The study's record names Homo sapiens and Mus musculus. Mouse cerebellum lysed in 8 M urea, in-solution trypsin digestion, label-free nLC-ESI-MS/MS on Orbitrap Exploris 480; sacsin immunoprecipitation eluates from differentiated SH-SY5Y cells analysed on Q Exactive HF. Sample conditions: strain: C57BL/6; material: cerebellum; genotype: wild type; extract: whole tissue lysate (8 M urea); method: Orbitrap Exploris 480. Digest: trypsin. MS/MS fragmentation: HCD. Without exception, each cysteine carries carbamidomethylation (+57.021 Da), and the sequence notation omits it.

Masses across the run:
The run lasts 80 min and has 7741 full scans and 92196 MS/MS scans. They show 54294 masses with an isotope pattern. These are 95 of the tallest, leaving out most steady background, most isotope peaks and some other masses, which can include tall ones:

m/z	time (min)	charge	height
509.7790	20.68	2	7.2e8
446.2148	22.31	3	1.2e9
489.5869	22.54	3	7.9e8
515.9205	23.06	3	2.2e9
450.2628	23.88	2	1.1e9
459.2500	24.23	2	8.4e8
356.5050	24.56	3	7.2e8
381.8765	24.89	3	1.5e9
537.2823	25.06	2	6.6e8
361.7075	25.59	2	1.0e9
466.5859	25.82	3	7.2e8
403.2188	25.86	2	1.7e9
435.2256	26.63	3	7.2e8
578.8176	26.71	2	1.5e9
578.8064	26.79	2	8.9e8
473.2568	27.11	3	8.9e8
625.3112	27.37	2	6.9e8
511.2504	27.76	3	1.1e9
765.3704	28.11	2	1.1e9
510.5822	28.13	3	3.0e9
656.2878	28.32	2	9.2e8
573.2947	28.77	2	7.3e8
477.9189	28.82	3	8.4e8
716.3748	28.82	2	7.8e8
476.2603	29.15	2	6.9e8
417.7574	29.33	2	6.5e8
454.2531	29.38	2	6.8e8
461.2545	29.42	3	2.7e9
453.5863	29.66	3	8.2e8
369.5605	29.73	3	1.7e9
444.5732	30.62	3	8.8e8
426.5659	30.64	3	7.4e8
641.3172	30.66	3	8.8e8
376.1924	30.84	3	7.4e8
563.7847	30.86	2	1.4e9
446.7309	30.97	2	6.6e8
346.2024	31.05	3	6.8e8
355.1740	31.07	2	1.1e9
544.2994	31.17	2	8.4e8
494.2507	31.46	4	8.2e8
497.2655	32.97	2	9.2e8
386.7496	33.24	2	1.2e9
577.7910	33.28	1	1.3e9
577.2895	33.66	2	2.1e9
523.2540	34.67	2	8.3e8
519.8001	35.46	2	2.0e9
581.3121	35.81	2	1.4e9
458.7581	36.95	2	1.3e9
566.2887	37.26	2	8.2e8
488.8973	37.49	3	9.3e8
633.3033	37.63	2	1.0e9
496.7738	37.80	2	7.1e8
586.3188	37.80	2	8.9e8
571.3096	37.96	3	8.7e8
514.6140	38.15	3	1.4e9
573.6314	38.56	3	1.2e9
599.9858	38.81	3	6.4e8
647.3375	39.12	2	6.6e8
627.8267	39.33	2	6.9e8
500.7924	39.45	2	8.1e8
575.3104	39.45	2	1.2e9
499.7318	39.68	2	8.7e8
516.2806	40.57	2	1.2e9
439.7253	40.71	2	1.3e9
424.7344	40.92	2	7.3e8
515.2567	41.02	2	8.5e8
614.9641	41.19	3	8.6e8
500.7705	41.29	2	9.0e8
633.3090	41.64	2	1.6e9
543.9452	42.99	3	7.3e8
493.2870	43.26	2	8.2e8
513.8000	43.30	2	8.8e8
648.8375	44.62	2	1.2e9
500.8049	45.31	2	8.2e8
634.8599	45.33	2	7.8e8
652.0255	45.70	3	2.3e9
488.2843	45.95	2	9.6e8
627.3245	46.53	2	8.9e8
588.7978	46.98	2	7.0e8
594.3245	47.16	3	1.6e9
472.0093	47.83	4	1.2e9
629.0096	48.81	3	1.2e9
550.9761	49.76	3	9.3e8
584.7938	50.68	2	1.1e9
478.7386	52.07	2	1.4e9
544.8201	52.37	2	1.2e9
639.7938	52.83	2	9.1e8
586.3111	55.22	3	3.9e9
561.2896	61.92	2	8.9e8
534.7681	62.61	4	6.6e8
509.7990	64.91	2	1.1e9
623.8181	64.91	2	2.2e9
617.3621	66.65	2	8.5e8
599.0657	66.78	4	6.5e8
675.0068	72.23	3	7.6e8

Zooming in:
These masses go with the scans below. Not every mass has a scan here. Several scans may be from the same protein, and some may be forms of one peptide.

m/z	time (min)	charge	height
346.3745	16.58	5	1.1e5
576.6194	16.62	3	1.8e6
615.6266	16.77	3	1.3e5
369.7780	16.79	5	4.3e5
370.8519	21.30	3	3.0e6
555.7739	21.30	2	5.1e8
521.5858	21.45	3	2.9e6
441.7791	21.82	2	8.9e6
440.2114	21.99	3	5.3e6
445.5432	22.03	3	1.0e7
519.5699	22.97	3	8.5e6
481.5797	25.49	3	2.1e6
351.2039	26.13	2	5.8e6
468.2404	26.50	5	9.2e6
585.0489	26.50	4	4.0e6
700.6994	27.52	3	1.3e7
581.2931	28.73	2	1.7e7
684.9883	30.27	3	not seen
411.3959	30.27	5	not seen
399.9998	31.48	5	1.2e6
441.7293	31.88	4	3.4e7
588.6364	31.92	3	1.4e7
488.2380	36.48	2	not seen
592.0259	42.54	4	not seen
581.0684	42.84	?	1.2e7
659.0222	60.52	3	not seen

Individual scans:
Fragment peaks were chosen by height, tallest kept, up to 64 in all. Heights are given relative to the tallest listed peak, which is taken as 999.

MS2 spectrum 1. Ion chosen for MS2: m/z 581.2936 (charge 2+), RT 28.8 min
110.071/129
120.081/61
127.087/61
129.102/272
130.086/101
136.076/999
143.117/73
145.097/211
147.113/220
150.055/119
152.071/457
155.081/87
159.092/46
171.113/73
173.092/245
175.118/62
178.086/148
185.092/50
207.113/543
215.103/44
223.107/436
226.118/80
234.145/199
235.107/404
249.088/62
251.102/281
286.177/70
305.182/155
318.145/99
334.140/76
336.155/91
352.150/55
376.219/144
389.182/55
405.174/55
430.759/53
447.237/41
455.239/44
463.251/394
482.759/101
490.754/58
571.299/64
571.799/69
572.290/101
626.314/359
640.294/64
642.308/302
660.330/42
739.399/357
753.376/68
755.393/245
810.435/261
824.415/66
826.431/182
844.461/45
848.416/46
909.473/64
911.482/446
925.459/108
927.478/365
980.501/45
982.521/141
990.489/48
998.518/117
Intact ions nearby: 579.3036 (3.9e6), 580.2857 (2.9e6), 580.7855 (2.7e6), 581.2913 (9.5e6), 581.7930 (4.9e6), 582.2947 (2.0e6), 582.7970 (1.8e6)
Fragment assignments: no assignments
Rank 1: no peptide assigned

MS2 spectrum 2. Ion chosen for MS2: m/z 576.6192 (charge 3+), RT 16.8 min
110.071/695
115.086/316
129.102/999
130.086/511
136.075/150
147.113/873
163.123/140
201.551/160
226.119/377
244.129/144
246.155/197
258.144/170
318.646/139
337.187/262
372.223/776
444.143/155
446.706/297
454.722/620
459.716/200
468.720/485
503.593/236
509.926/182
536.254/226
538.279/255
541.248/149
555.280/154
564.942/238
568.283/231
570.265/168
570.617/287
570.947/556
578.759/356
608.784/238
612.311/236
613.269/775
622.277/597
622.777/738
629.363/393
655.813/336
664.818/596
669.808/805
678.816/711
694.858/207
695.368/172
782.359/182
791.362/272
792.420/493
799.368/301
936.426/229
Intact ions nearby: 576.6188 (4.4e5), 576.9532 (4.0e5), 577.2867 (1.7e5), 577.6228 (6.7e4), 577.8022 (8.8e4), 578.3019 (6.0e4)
Fragment assignments: y1 +K (147.113); y3 +PQ (372.223); y6 +GSL (629.363); y7 +Y (792.420); y12^2+ (694.858); y14^3+ +SH (538.279); b7 (799.368); b8 +H (936.426); b8^2+ (468.720); b10^2+ +YG (578.759); b11^2+ +S (622.277); b12^2+ +L (678.816); b14^2+ +PQ (791.362); y1-H2O (129.102); y1-NH3 (130.086); y2-NH3 (258.144); b8-H2O^2+ (459.716); b9-H2O^2+ (541.248); b11-H2O^2+ (613.269); b12-H2O^2+ (669.808); b14-H2O^2+ (782.359); precursor-H2O^3+ (570.617); precursor-NH3^3+ (570.947); internal PQ (226.119); immonium H (110.071); immonium Y (136.075); b11^2+ 13C (622.777)
Rank 1: DSHTRTTHYGSLPQK (prob. 0.99)
Source protein: Isoform 4 of Myelin basic protein (Mbp, P04370-4) (or a close relative)

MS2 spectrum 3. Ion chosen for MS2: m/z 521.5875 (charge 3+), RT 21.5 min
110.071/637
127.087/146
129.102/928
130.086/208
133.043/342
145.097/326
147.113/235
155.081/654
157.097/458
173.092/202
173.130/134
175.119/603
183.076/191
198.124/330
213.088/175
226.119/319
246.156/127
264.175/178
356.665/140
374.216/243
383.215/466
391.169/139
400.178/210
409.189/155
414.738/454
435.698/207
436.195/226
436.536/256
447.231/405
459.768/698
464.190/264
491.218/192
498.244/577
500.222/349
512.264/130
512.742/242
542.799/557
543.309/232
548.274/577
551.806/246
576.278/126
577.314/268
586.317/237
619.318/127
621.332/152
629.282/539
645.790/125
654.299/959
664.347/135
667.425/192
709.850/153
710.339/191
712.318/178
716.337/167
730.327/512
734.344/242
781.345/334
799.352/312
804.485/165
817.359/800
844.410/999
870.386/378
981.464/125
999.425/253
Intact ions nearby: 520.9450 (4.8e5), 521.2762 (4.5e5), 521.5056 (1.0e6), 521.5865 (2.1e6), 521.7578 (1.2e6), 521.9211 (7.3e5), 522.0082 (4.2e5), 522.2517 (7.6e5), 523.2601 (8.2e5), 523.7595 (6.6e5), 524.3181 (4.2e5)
Fragment assignments: y1 +R (175.119); y2 +A (246.156); y4 +GA (374.216); y8 (844.410); y9 +H (981.464); y12^2+ +PDN (654.299); y12^3+ (436.536); b2 +GV (157.097); y7-NH3 (730.327); y12-NH3^2+ (645.790); a2 (129.102); internal PDNH (464.190); immonium H (110.071); immonium C(cam) (133.043)
Rank 1: GVVPDNHPNCVGAAR (prob. 0.99)
Source protein: 2-hydroxyacyl-CoA lyase 1 (Hacl1, Q9QXE0)

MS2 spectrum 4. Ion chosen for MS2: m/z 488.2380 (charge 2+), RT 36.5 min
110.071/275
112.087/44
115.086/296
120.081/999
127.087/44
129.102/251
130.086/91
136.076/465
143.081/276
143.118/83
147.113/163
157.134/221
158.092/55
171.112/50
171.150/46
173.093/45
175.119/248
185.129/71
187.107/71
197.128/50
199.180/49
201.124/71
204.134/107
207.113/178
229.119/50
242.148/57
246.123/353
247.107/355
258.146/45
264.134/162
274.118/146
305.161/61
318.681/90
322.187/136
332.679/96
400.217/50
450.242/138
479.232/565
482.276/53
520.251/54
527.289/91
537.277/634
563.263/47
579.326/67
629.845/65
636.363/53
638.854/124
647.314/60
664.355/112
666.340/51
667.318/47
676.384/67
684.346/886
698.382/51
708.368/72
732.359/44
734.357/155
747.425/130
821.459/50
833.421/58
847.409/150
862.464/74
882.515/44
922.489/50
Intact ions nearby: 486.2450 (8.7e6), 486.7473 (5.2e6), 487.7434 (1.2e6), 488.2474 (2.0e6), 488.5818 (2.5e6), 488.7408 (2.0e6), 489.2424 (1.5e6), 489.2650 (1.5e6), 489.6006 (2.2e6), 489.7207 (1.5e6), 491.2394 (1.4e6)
Fragment assignments: y1 +R (175.119); y2 +F (322.187); y3 +Q (450.242); y4 +S (537.277); y5 +F (684.346); y6 +Y (847.409); y1-NH3 (158.092); y2-NH3 (305.161); y4-NH3 (520.251); y5-H2O (666.340); y5-NH3 (667.318); b2-H2O (274.118); a2 (264.134); precursor-H2O^2+ (479.232); immonium R-NH3 (112.087); immonium F (120.081); immonium Y (136.076)
Rank 1: QYFSQFR (prob. 0.99)
Source protein: Cytoglobin (Cygb, Q9CX80)

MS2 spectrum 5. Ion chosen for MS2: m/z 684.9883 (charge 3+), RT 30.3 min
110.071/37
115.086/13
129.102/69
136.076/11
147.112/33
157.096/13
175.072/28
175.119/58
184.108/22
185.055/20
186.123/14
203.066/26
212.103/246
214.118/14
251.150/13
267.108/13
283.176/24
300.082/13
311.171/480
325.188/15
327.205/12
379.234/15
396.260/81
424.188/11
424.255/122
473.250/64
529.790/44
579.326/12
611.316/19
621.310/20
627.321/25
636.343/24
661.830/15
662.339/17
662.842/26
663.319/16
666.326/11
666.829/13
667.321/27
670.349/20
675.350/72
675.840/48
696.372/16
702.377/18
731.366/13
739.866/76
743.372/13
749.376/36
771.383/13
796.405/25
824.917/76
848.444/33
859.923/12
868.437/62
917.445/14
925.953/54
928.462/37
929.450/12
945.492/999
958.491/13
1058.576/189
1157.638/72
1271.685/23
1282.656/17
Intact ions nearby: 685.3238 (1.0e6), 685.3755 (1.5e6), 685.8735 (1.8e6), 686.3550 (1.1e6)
Fragment assignments: y1 +R (175.119); y10^2+ (611.316); y11^2+ +Q (675.350); y12^2+ +E (739.866); y13^2+ +L (796.405); y14^2+ +G (824.917); y15^2+ +S (868.437); y16^2+ +D (925.953); b2 +DS (203.066); y11-NH3^2+ (666.829); y15-NH3^2+ (859.923); y16-NH3^2+ (917.445); b2-H2O (185.055); b3-H2O (300.082); a2 (175.072); immonium H (110.071)
Rank 1: DSDSGLEQMSIGHHIRDR (prob. 0.90)
Source protein: Myeloid leukemia factor 2 (Mlf2, Q99KX1)

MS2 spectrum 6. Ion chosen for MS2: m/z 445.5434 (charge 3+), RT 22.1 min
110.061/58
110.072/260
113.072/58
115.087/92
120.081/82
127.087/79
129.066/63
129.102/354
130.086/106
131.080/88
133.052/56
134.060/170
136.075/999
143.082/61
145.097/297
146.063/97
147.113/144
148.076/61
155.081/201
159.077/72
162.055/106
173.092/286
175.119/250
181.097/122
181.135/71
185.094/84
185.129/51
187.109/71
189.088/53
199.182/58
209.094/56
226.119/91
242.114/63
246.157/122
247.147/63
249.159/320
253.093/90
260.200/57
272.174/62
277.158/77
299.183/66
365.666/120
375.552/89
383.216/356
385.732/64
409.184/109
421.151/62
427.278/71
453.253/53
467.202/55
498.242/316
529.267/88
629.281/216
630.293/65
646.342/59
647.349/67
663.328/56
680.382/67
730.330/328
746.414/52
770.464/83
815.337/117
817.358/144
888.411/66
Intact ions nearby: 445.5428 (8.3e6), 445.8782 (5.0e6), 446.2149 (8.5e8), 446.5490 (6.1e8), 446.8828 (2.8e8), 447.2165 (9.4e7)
Fragment assignments: y1 +R (175.119); y2 +A (246.157); y3 +H (383.216); y4 +D (498.242); y7 +ST(-18.01)M(+15.99) (815.337); b2 +YL (277.158); b9-CH4SO (888.411); a2 (249.159); internal AST(-18.01) (242.114); immonium H (110.072); immonium Y (136.075)
Rank 1: YLATAST(-18.01)M(+15.99)DHAR (prob. 0.45); else YLATAS(-18.01)TM(+15.99)DHAR (prob. 0.25); else YLAT(-18.01)ASTM(+15.99)DHAR (prob. 0.15)
Source protein: Isoform 4 of Myelin basic protein (Mbp, P04370-4) (or a close relative)

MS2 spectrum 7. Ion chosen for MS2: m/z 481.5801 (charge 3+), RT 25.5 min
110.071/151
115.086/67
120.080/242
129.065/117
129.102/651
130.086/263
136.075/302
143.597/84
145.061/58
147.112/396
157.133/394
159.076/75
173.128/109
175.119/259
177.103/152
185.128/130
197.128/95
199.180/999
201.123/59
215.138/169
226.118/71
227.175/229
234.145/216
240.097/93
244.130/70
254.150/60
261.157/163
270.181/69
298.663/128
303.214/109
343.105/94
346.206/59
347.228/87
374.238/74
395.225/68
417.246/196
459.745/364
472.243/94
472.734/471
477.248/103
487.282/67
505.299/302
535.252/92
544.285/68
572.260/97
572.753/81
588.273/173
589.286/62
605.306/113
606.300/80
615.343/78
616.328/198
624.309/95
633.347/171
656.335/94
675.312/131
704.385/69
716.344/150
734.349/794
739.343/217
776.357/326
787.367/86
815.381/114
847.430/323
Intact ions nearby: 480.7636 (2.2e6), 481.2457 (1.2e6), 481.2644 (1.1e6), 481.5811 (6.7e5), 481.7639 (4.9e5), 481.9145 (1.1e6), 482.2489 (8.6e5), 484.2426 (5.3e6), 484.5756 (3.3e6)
Fragment assignments: y1 +K (147.112); y2 +S (234.145); y3 +L (347.228); y5 +GT (505.299); y6 +Q (633.347); y7 +A (704.385); b6 (624.309); b7 +D (739.343); b12^2+ (605.306); y1-H2O (129.102); y1-NH3 (130.086); y5-H2O (487.282); y6-H2O (615.343); y6-NH3 (616.328); b6-H2O (606.300); a2 (177.103); immonium F (120.080); immonium Y (136.075)
Rank 1: GFKGAYDAQGTLSK (prob. 0.99)
Source protein: Isoform 4 of Myelin basic protein (Mbp, P04370-4) (or a close relative)

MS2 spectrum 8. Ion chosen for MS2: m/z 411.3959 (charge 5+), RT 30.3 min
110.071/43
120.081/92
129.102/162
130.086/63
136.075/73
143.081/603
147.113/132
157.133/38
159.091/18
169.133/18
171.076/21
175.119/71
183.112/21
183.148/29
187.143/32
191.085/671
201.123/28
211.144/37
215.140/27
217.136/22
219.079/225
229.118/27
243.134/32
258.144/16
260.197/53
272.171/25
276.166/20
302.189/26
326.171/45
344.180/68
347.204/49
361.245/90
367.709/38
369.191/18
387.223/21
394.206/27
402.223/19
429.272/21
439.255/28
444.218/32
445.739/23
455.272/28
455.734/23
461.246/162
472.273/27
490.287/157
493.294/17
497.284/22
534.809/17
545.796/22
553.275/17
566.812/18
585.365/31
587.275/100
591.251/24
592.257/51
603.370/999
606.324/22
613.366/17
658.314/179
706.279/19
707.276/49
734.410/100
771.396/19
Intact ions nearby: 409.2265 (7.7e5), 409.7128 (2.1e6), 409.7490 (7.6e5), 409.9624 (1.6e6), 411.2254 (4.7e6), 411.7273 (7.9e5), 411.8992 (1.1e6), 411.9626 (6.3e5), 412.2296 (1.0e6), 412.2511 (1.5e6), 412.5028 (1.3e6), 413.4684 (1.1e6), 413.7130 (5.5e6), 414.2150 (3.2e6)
Fragment assignments: y1 +R (175.119); y7^2+ (445.739); y9^2+ +SI (545.796); immonium H (110.071)
Rank 1: DSDSGLEQMSIGHHIRDR (prob. 0.60); else something else (prob. 0.40)
Source protein: Myeloid leukemia factor 2 (Mlf2, Q99KX1), if the peptide is right

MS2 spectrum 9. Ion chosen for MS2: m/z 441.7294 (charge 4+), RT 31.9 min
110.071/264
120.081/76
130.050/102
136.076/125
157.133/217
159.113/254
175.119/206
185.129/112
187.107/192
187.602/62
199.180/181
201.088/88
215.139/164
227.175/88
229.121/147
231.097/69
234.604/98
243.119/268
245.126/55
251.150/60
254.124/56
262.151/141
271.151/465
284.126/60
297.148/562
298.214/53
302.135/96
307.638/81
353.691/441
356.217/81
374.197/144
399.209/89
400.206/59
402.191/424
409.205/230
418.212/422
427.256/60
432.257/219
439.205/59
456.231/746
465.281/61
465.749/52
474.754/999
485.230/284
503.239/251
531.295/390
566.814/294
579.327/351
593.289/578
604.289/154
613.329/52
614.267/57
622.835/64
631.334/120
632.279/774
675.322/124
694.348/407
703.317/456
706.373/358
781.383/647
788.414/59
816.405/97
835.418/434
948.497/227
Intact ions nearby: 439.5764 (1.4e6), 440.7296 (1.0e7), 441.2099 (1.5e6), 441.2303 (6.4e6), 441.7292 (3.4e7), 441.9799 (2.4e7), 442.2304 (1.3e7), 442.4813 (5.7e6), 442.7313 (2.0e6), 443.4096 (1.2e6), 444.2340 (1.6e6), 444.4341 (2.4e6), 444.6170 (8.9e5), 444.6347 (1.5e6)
Fragment assignments: y1 +R (175.119); y2 +S (262.151); y3 +H (399.209); y4 +G (456.231); y5 +H (593.289); y5^2+ (297.148); y6 +L (706.373); y6^2+ (353.691); y7 +E (835.418); y7^2+ (418.212); y8 +L (948.497); y8^2+ (474.754); y9^2+ +L (531.295); y10^2+ +A (566.814); y11^2+ +E (631.334); b2 +RN (271.151); b3 +M (402.191); b4 +T (503.239); b5 +E (632.279); b6 +A (703.317); b7 +L (816.405); y2-NH3 (245.126); y4-NH3 (439.205); y7-H2O^2+ (409.205); y8-H2O^2+ (465.749); b2-NH3 (254.124); b4-H2O (485.230); b4-H2O^2+ (243.119); b5-H2O (614.267); b5-H2O^2+ (307.638); a3 (374.197); a5 (604.289); a6 (675.322); internal AL-CO (157.133); internal AL (185.129); internal LL-CO (199.180); internal EA (201.088); internal LL (227.175); internal TE (231.097); internal LH (251.150); internal ALL (298.214); internal LLE (356.217); internal EALL (427.256); immonium H (110.071)
Rank 1: RNMTEALLELHGHSR (prob. 0.99)
Source protein: Coronin-2B (Coro2b, Q8BH44)
Looks chimeric with: VSDFGLSR/2 at m/z 440.73, with b2 (187.107); b3 (302.135); y4 (432.257); y5 (579.327); y6 (694.348); y7 (781.383)

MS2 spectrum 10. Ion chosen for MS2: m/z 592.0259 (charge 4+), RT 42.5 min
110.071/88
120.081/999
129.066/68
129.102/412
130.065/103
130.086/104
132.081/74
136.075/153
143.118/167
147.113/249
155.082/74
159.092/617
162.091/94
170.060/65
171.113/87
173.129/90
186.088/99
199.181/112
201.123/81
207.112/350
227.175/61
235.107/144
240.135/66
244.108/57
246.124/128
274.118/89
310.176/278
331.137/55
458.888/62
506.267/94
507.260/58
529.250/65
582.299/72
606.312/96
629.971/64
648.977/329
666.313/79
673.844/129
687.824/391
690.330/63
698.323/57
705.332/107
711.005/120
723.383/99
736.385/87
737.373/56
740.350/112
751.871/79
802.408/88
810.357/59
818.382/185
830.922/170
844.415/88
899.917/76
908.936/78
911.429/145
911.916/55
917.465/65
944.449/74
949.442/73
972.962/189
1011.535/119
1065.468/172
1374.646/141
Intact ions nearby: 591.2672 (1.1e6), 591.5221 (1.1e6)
Fragment assignments: y1 +K (147.113); y2 +Y (310.176); y13 (1374.646); y13^2+ (687.824); y13^3+ (458.888); y14^2+ +K (751.871); y16^2+ +GQ (844.415); y17^2+ +E (908.936); y18^2+ +A (944.449); y18^3+ (629.971); y19^2+ +G (972.962); y19^3+ (648.977); y20^3+ +W (711.005); b2 +FS (235.107); y1-H2O (129.102); y1-NH3 (130.086); y17-H2O^2+ (899.917); b13-H2O^2+ (666.313); a2 (207.112); internal GA (129.066); internal PG (155.082); internal GQ (186.088); internal WG (244.108); internal SW-CO (246.124); internal SW (274.118); internal SWG (331.137); immonium F (120.081); immonium Y (136.075); immonium W (159.092)
Rank 1: FSWGAEGQKPGFGYGGRASDYK (prob. 0.90)
Source protein: Isoform 4 of Myelin basic protein (Mbp, P04370-4) (or a close relative)

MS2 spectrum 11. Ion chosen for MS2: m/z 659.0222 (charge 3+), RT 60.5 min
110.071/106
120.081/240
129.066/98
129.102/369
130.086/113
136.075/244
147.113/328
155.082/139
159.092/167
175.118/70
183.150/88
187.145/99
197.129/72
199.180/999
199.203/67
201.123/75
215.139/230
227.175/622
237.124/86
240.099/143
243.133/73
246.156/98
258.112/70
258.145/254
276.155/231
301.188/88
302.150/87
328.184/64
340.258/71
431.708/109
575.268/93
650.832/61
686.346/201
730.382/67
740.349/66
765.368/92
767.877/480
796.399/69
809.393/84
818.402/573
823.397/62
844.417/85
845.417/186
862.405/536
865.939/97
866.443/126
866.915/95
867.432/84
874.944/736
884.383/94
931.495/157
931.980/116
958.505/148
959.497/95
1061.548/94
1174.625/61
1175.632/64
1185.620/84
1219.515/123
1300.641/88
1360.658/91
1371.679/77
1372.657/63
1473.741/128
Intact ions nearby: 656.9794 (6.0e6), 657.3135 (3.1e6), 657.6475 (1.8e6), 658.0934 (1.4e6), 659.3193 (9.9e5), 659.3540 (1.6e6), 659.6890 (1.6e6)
Fragment assignments: y1 +K (147.113); y2 +E (276.155); y5 +PSD (575.268); y7 +RN (845.417); y8 +L (958.505); y10 +NI (1185.620); y11 +D (1300.641); y11^2+ (650.832); y12 +A (1371.679); y12^2+ (686.346); y13^2+ +Y (767.877); y14^2+ +T (818.402); y15^2+ +L (874.944); y16^2+ +L (931.495); b2 +LL (227.175); b3 +L (340.258); y1-H2O (129.102); y1-NH3 (130.086); y2-H2O (258.145); y14-H2O^2+ (809.393); y15-H2O^2+ (865.939); a2 (199.180); internal LT-CO (187.145); internal LT-H2O (197.129); internal LT (215.139); immonium Y (136.075); y15-H2O^2+ 13C (866.443)
Rank 1: LLLTYADNILRNPSDEK (prob. 0.99)
Source protein: Peptide-N(4)-(N-acetyl-beta-glucosaminyl)asparagine amidase (Ngly1, Q9JI78)

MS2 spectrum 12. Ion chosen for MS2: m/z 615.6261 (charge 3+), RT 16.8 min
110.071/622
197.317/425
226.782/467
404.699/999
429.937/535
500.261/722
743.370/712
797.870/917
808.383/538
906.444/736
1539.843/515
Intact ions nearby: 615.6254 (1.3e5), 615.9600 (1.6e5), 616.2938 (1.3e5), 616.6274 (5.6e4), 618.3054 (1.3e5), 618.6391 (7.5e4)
Fragment assignments: y4 (500.261); y6 +KD (743.370); y7 +Y (906.444); b7 (808.383); b7^2+ (404.699); immonium H (110.071)
Rank 1: SRPGLCHMYKDSHTR (prob. 0.90)
Source protein: Isoform 4 of Myelin basic protein (Mbp, P04370-4)

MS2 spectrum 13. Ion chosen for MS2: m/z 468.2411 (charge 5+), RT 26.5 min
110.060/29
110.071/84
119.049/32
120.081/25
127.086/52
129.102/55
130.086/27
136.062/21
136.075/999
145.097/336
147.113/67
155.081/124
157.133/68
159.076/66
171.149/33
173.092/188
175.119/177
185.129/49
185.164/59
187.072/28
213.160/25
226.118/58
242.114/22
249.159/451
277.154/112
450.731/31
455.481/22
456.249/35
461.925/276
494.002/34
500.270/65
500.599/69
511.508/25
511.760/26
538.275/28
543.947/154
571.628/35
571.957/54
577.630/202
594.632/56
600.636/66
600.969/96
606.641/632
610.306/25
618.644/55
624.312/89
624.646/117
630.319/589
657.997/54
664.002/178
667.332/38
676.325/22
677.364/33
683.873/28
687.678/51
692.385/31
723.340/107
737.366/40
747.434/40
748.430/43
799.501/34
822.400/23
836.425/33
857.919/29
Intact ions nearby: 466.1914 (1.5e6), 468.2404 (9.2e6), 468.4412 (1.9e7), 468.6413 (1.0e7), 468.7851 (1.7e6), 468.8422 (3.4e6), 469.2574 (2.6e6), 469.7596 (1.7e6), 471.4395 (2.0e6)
Fragment assignments: y1 +R (175.119); y11^2+ (692.385); y11^3+ (461.925); y12^3+ +D (500.270); y13^3+ +M (543.947); y14^3+ +T (577.630); y15^3+ +S (606.641); y16^3+ +A (630.319); y17^3+ +T (664.002); y18^3+ +A (687.678); b2 +YL (277.154); y11-NH3^2+ (683.873); a2 (249.159); internal AT-CO (145.097); internal AT-H2O (155.081); internal LA-CO (157.133); internal AS (159.076); internal AT (173.092); internal LA (185.129); immonium H (110.071); immonium F (120.081); immonium Y (136.075)
Rank 1: YLATASTMDHARHGFLPRHR (prob. 0.90)
Source protein: Isoform 4 of Myelin basic protein (Mbp, P04370-4) (or a close relative)

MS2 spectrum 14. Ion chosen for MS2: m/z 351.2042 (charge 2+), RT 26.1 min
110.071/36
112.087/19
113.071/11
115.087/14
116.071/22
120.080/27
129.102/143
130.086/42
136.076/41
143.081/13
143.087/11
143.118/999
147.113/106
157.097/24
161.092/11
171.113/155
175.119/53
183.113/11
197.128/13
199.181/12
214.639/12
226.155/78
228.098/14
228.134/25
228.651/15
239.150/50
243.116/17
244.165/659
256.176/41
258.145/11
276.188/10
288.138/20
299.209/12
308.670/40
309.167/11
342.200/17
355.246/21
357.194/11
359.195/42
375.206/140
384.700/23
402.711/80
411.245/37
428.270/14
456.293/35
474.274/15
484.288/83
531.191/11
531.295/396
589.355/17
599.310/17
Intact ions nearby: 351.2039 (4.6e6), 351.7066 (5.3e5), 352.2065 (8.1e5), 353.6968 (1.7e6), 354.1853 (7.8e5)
Fragment assignments: y1 +K (147.113); y2 +P (244.165); y3 +M (375.206); y4 +V (474.274); y5 +G (531.295); b2 +GL (171.113); b3 +G (228.134); y1-H2O (129.102); y1-NH3 (130.086); y2-H2O (226.155); y3-H2O (357.194); a2 (143.118); precursor-H2O^2+ (342.200); internal GV (157.097); internal GVM (288.138)
Rank 1: GLGVMPK (prob. 0.80); else GIGVMPK (prob. 0.15)
Source protein: Coronin-2B (Coro2b, Q8BH44) (or a close relative)

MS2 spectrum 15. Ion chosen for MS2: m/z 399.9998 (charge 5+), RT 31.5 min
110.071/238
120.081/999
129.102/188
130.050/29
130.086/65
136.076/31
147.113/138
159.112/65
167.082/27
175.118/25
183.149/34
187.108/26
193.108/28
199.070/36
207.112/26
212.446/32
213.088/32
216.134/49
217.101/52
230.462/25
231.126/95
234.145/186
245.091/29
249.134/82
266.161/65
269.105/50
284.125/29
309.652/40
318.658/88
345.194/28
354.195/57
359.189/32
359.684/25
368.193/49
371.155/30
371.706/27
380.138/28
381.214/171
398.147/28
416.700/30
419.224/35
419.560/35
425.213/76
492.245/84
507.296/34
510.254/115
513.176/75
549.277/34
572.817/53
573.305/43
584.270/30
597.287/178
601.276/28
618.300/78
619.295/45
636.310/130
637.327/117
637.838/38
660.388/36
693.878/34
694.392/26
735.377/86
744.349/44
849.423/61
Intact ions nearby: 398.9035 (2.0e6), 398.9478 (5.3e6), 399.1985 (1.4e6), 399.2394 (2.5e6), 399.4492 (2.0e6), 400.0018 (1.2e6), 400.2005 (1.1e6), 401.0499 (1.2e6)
Fragment assignments: y1 +K (147.113); y8^2+ (507.296); y9^2+ +M (572.817); y10^2+ +E (637.327); y11^2+ +L (693.878); b2 +HM (269.105); b3 +E (398.147); b4 +D (513.176); y1-H2O (129.102); y1-NH3 (130.086); b3-H2O (380.138); immonium H (110.071)
Rank 1: HMEDPLEMERSPQLRK (prob. 0.99)
Source protein: Cytoglobin (Cygb, Q9CX80)
Looks chimeric with: KHPDASVNFSEFSK/4 at m/z 398.95, with y2 (234.145); b2 (266.161); y3 (381.214); y4 (510.254); b5 (549.277); y5 (597.287); b6 (636.310); b7 (735.377); b8 (849.423)

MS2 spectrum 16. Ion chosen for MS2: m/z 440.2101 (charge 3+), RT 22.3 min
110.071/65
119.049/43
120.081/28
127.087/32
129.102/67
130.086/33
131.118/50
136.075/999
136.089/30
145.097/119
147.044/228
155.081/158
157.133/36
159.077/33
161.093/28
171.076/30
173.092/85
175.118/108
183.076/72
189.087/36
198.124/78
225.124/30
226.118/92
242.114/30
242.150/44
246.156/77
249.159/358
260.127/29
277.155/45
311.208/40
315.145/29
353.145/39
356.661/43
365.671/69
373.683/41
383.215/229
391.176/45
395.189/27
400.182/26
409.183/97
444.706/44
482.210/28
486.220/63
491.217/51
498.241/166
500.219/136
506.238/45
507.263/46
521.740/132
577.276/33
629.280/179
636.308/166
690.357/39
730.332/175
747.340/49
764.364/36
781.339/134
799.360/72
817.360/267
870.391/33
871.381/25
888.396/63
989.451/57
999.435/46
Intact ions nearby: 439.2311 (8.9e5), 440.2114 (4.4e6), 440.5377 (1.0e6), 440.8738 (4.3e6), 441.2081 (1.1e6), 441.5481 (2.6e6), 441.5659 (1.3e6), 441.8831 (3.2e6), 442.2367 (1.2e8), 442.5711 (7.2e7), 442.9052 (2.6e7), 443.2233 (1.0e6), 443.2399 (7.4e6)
Fragment assignments: no assignments
Rank 1: none found

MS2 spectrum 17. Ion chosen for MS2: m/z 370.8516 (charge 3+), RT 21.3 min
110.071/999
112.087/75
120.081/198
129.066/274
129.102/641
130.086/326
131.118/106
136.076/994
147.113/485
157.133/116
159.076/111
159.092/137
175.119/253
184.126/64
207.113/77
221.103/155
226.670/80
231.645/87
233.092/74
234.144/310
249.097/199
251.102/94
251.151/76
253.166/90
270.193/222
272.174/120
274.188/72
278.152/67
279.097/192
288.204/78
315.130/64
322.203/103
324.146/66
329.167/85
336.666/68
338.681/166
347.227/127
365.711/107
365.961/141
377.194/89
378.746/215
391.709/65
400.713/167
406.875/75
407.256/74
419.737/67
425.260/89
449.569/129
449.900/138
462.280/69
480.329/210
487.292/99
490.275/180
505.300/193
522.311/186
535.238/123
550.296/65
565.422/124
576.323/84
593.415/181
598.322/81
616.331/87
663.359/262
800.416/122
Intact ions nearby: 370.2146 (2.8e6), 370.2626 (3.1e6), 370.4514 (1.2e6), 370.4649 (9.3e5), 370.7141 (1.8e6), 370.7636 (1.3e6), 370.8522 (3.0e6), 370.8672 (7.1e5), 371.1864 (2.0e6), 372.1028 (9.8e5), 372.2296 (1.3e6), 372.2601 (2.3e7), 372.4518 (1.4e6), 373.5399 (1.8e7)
Against scan 7, this peptide measures about 332.19 Da lighter. Recurring here: that scan's y1, y2, y3 and y5.
Fragment assignments: y1 +K (147.113); y2 +S (234.144); y3 +L (347.227); y5 +GT (505.300); b2 +GA (129.066); y1-H2O (129.102); y1-NH3 (130.086); y5-H2O (487.292); y6-NH3 (616.331); internal DAQ (315.130); immonium Y (136.076)
Rank 1: GAYDAQGTLSK (prob. 0.99)
Source protein: Isoform 4 of Myelin basic protein (Mbp, P04370-4) (or a close relative)

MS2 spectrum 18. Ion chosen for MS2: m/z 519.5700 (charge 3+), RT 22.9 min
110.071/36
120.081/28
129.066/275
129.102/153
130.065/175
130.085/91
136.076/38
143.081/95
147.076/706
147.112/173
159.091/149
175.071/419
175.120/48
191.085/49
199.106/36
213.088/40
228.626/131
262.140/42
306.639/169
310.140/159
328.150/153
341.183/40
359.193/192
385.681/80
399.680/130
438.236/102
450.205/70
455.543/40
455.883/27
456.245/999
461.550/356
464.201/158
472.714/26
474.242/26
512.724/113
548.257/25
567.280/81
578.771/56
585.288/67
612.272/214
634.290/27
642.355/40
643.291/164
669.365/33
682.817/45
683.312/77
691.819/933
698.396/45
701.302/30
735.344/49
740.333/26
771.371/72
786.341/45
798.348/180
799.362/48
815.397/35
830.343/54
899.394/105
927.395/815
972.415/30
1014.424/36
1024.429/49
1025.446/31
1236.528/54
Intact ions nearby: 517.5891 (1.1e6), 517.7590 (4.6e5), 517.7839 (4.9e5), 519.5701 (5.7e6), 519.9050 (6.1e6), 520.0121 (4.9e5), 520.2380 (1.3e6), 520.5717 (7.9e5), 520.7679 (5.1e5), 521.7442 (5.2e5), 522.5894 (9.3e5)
Fragment assignments: y1 +K (147.112); y2 +D (262.140); y3 +P (359.193); y4 +P (456.245); y4^2+ (228.626); y5 +E (585.288); y6 +W (771.371); y9^2+ +RND (578.771); y10^2+ +E (643.291); y11^2+ +P (691.819); y11^3+ (461.550); y12^2+ +S (735.344); b2 +SS (175.071); b7 (786.341); b8 +W (972.415); y1-H2O (129.102); y1-NH3 (130.085); y3-H2O (341.183); y4-H2O (438.236); y5-H2O (567.280); y10-H2O^2+ (634.290); y11-H2O^2+ (682.817); y11-NH3^2+ (683.312); a2 (147.076); internal PD (213.088); internal PPD (310.140); internal PERND (612.272); internal PERNDW (798.348); immonium W (159.091)
Rank 1: SSPERNDWEPPDK (prob. 0.99)
Source protein: a variant or close relative of Sorbin and SH3 domain-containing protein 1 (Sorbs1, Q62417)

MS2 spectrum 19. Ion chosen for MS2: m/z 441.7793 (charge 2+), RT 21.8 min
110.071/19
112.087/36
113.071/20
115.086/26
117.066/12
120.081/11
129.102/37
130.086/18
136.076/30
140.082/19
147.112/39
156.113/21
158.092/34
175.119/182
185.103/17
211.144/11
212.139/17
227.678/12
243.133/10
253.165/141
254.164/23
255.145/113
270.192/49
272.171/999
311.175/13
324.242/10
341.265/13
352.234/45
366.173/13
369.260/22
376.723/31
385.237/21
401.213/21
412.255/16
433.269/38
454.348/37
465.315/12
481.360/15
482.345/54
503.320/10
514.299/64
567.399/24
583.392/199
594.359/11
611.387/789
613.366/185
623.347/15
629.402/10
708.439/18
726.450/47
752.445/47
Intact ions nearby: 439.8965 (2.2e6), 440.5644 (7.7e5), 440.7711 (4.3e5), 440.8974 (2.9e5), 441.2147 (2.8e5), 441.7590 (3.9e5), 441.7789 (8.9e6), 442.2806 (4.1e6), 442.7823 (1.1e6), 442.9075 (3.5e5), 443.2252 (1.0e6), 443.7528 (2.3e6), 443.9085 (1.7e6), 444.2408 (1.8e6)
Fragment assignments: y1 +R (175.119); y2 +P (272.171); y3 +E (401.213); y4 +I (514.299); y5 +V (613.366); y6^2+ +R (385.237); b2 +LR (270.192); b3 +V (369.260); b4 +I (482.345); b5 +E (611.387); b6 +P (708.439); y1-NH3 (158.092); y2-NH3 (255.145); y6-NH3 (752.445); y6-NH3^2+ (376.723); b2-NH3 (253.165); b3-NH3 (352.234); b4-NH3 (465.315); b5-NH3 (594.359); a3 (341.265); a4 (454.348); a5 (583.392); precursor-NH3^2+ (433.269); internal IE (243.133); immonium R-NH3 (112.087)
Rank 1: LRVIEPR (prob. 0.95)
Source protein: Coronin-2B (Coro2b, Q8BH44)

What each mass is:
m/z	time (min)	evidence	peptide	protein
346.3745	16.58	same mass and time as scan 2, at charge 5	DSHTRTTHYGSLPQK	Mbp (or a close relative)
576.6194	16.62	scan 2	DSHTRTTHYGSLPQK	Mbp (or a close relative)
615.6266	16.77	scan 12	SRPGLCHMYKDSHTR	Mbp
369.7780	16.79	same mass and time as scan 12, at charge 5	SRPGLCHMYKDSHTR	Mbp
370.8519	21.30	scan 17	GAYDAQGTLSK	Mbp (or a close relative)
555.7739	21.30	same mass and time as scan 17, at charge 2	GAYDAQGTLSK	Mbp (or a close relative)
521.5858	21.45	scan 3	GVVPDNHPNCVGAAR	Hacl1
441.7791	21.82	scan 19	LRVIEPR	Coro2b
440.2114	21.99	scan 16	unlabelled	-
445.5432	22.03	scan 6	YLATAST(-18.01)M(+15.99)DHAR (site uncertain)	Mbp (or a close relative)
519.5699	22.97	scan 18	SSPERNDWEPPDK	a variant or close relative of Sorbs1
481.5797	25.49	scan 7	GFKGAYDAQGTLSK	Mbp (or a close relative)
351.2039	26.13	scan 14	GLGVMPK (I or L uncertain)	Coro2b (or a close relative)
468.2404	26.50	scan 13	YLATASTMDHARHGFLPRHR	Mbp (or a close relative)
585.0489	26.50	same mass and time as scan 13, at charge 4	YLATASTMDHARHGFLPRHR	Mbp (or a close relative)
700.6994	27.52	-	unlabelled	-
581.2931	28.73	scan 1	unlabelled	-
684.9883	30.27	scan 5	DSDSGLEQMSIGHHIRDR	Mlf2
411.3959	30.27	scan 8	DSDSGLEQMSIGHHIRDR (uncertain)	Mlf2, if the peptide is right
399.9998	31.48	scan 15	HMEDPLEMERSPQLRK	Cygb
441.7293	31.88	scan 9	RNMTEALLELHGHSR	Coro2b
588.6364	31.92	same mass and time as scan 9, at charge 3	RNMTEALLELHGHSR	Coro2b
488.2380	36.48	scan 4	QYFSQFR	Cygb
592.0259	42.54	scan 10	FSWGAEGQKPGFGYGGRASDYK	Mbp (or a close relative)
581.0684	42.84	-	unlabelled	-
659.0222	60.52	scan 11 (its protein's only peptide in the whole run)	LLLTYADNILRNPSDEK	Ngly1 (rests on one peptide)

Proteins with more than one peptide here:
- Scans 2, 6, 7, 10, 12, 13 and 17: 7 peptides of Isoform 4 of Myelin basic protein (Mbp, P04370-4). These scans cover residues 13-32, 74-98, 138-159 and 164-177 of its 195 residues. 6 of the peptides could also come from a close relative.
- Scans 4 and 15: 2 peptides of Cytoglobin (Cygb, Q9CX80). These scans cover residues 58-80 of its 190 residues.
- Scans 9, 14 and 19: 3 peptides of Coronin-2B (Coro2b, Q8BH44). These scans cover residues 124-138, 204-210 and 321-327 of its 480 residues. 1 of the peptides could also come from a close relative.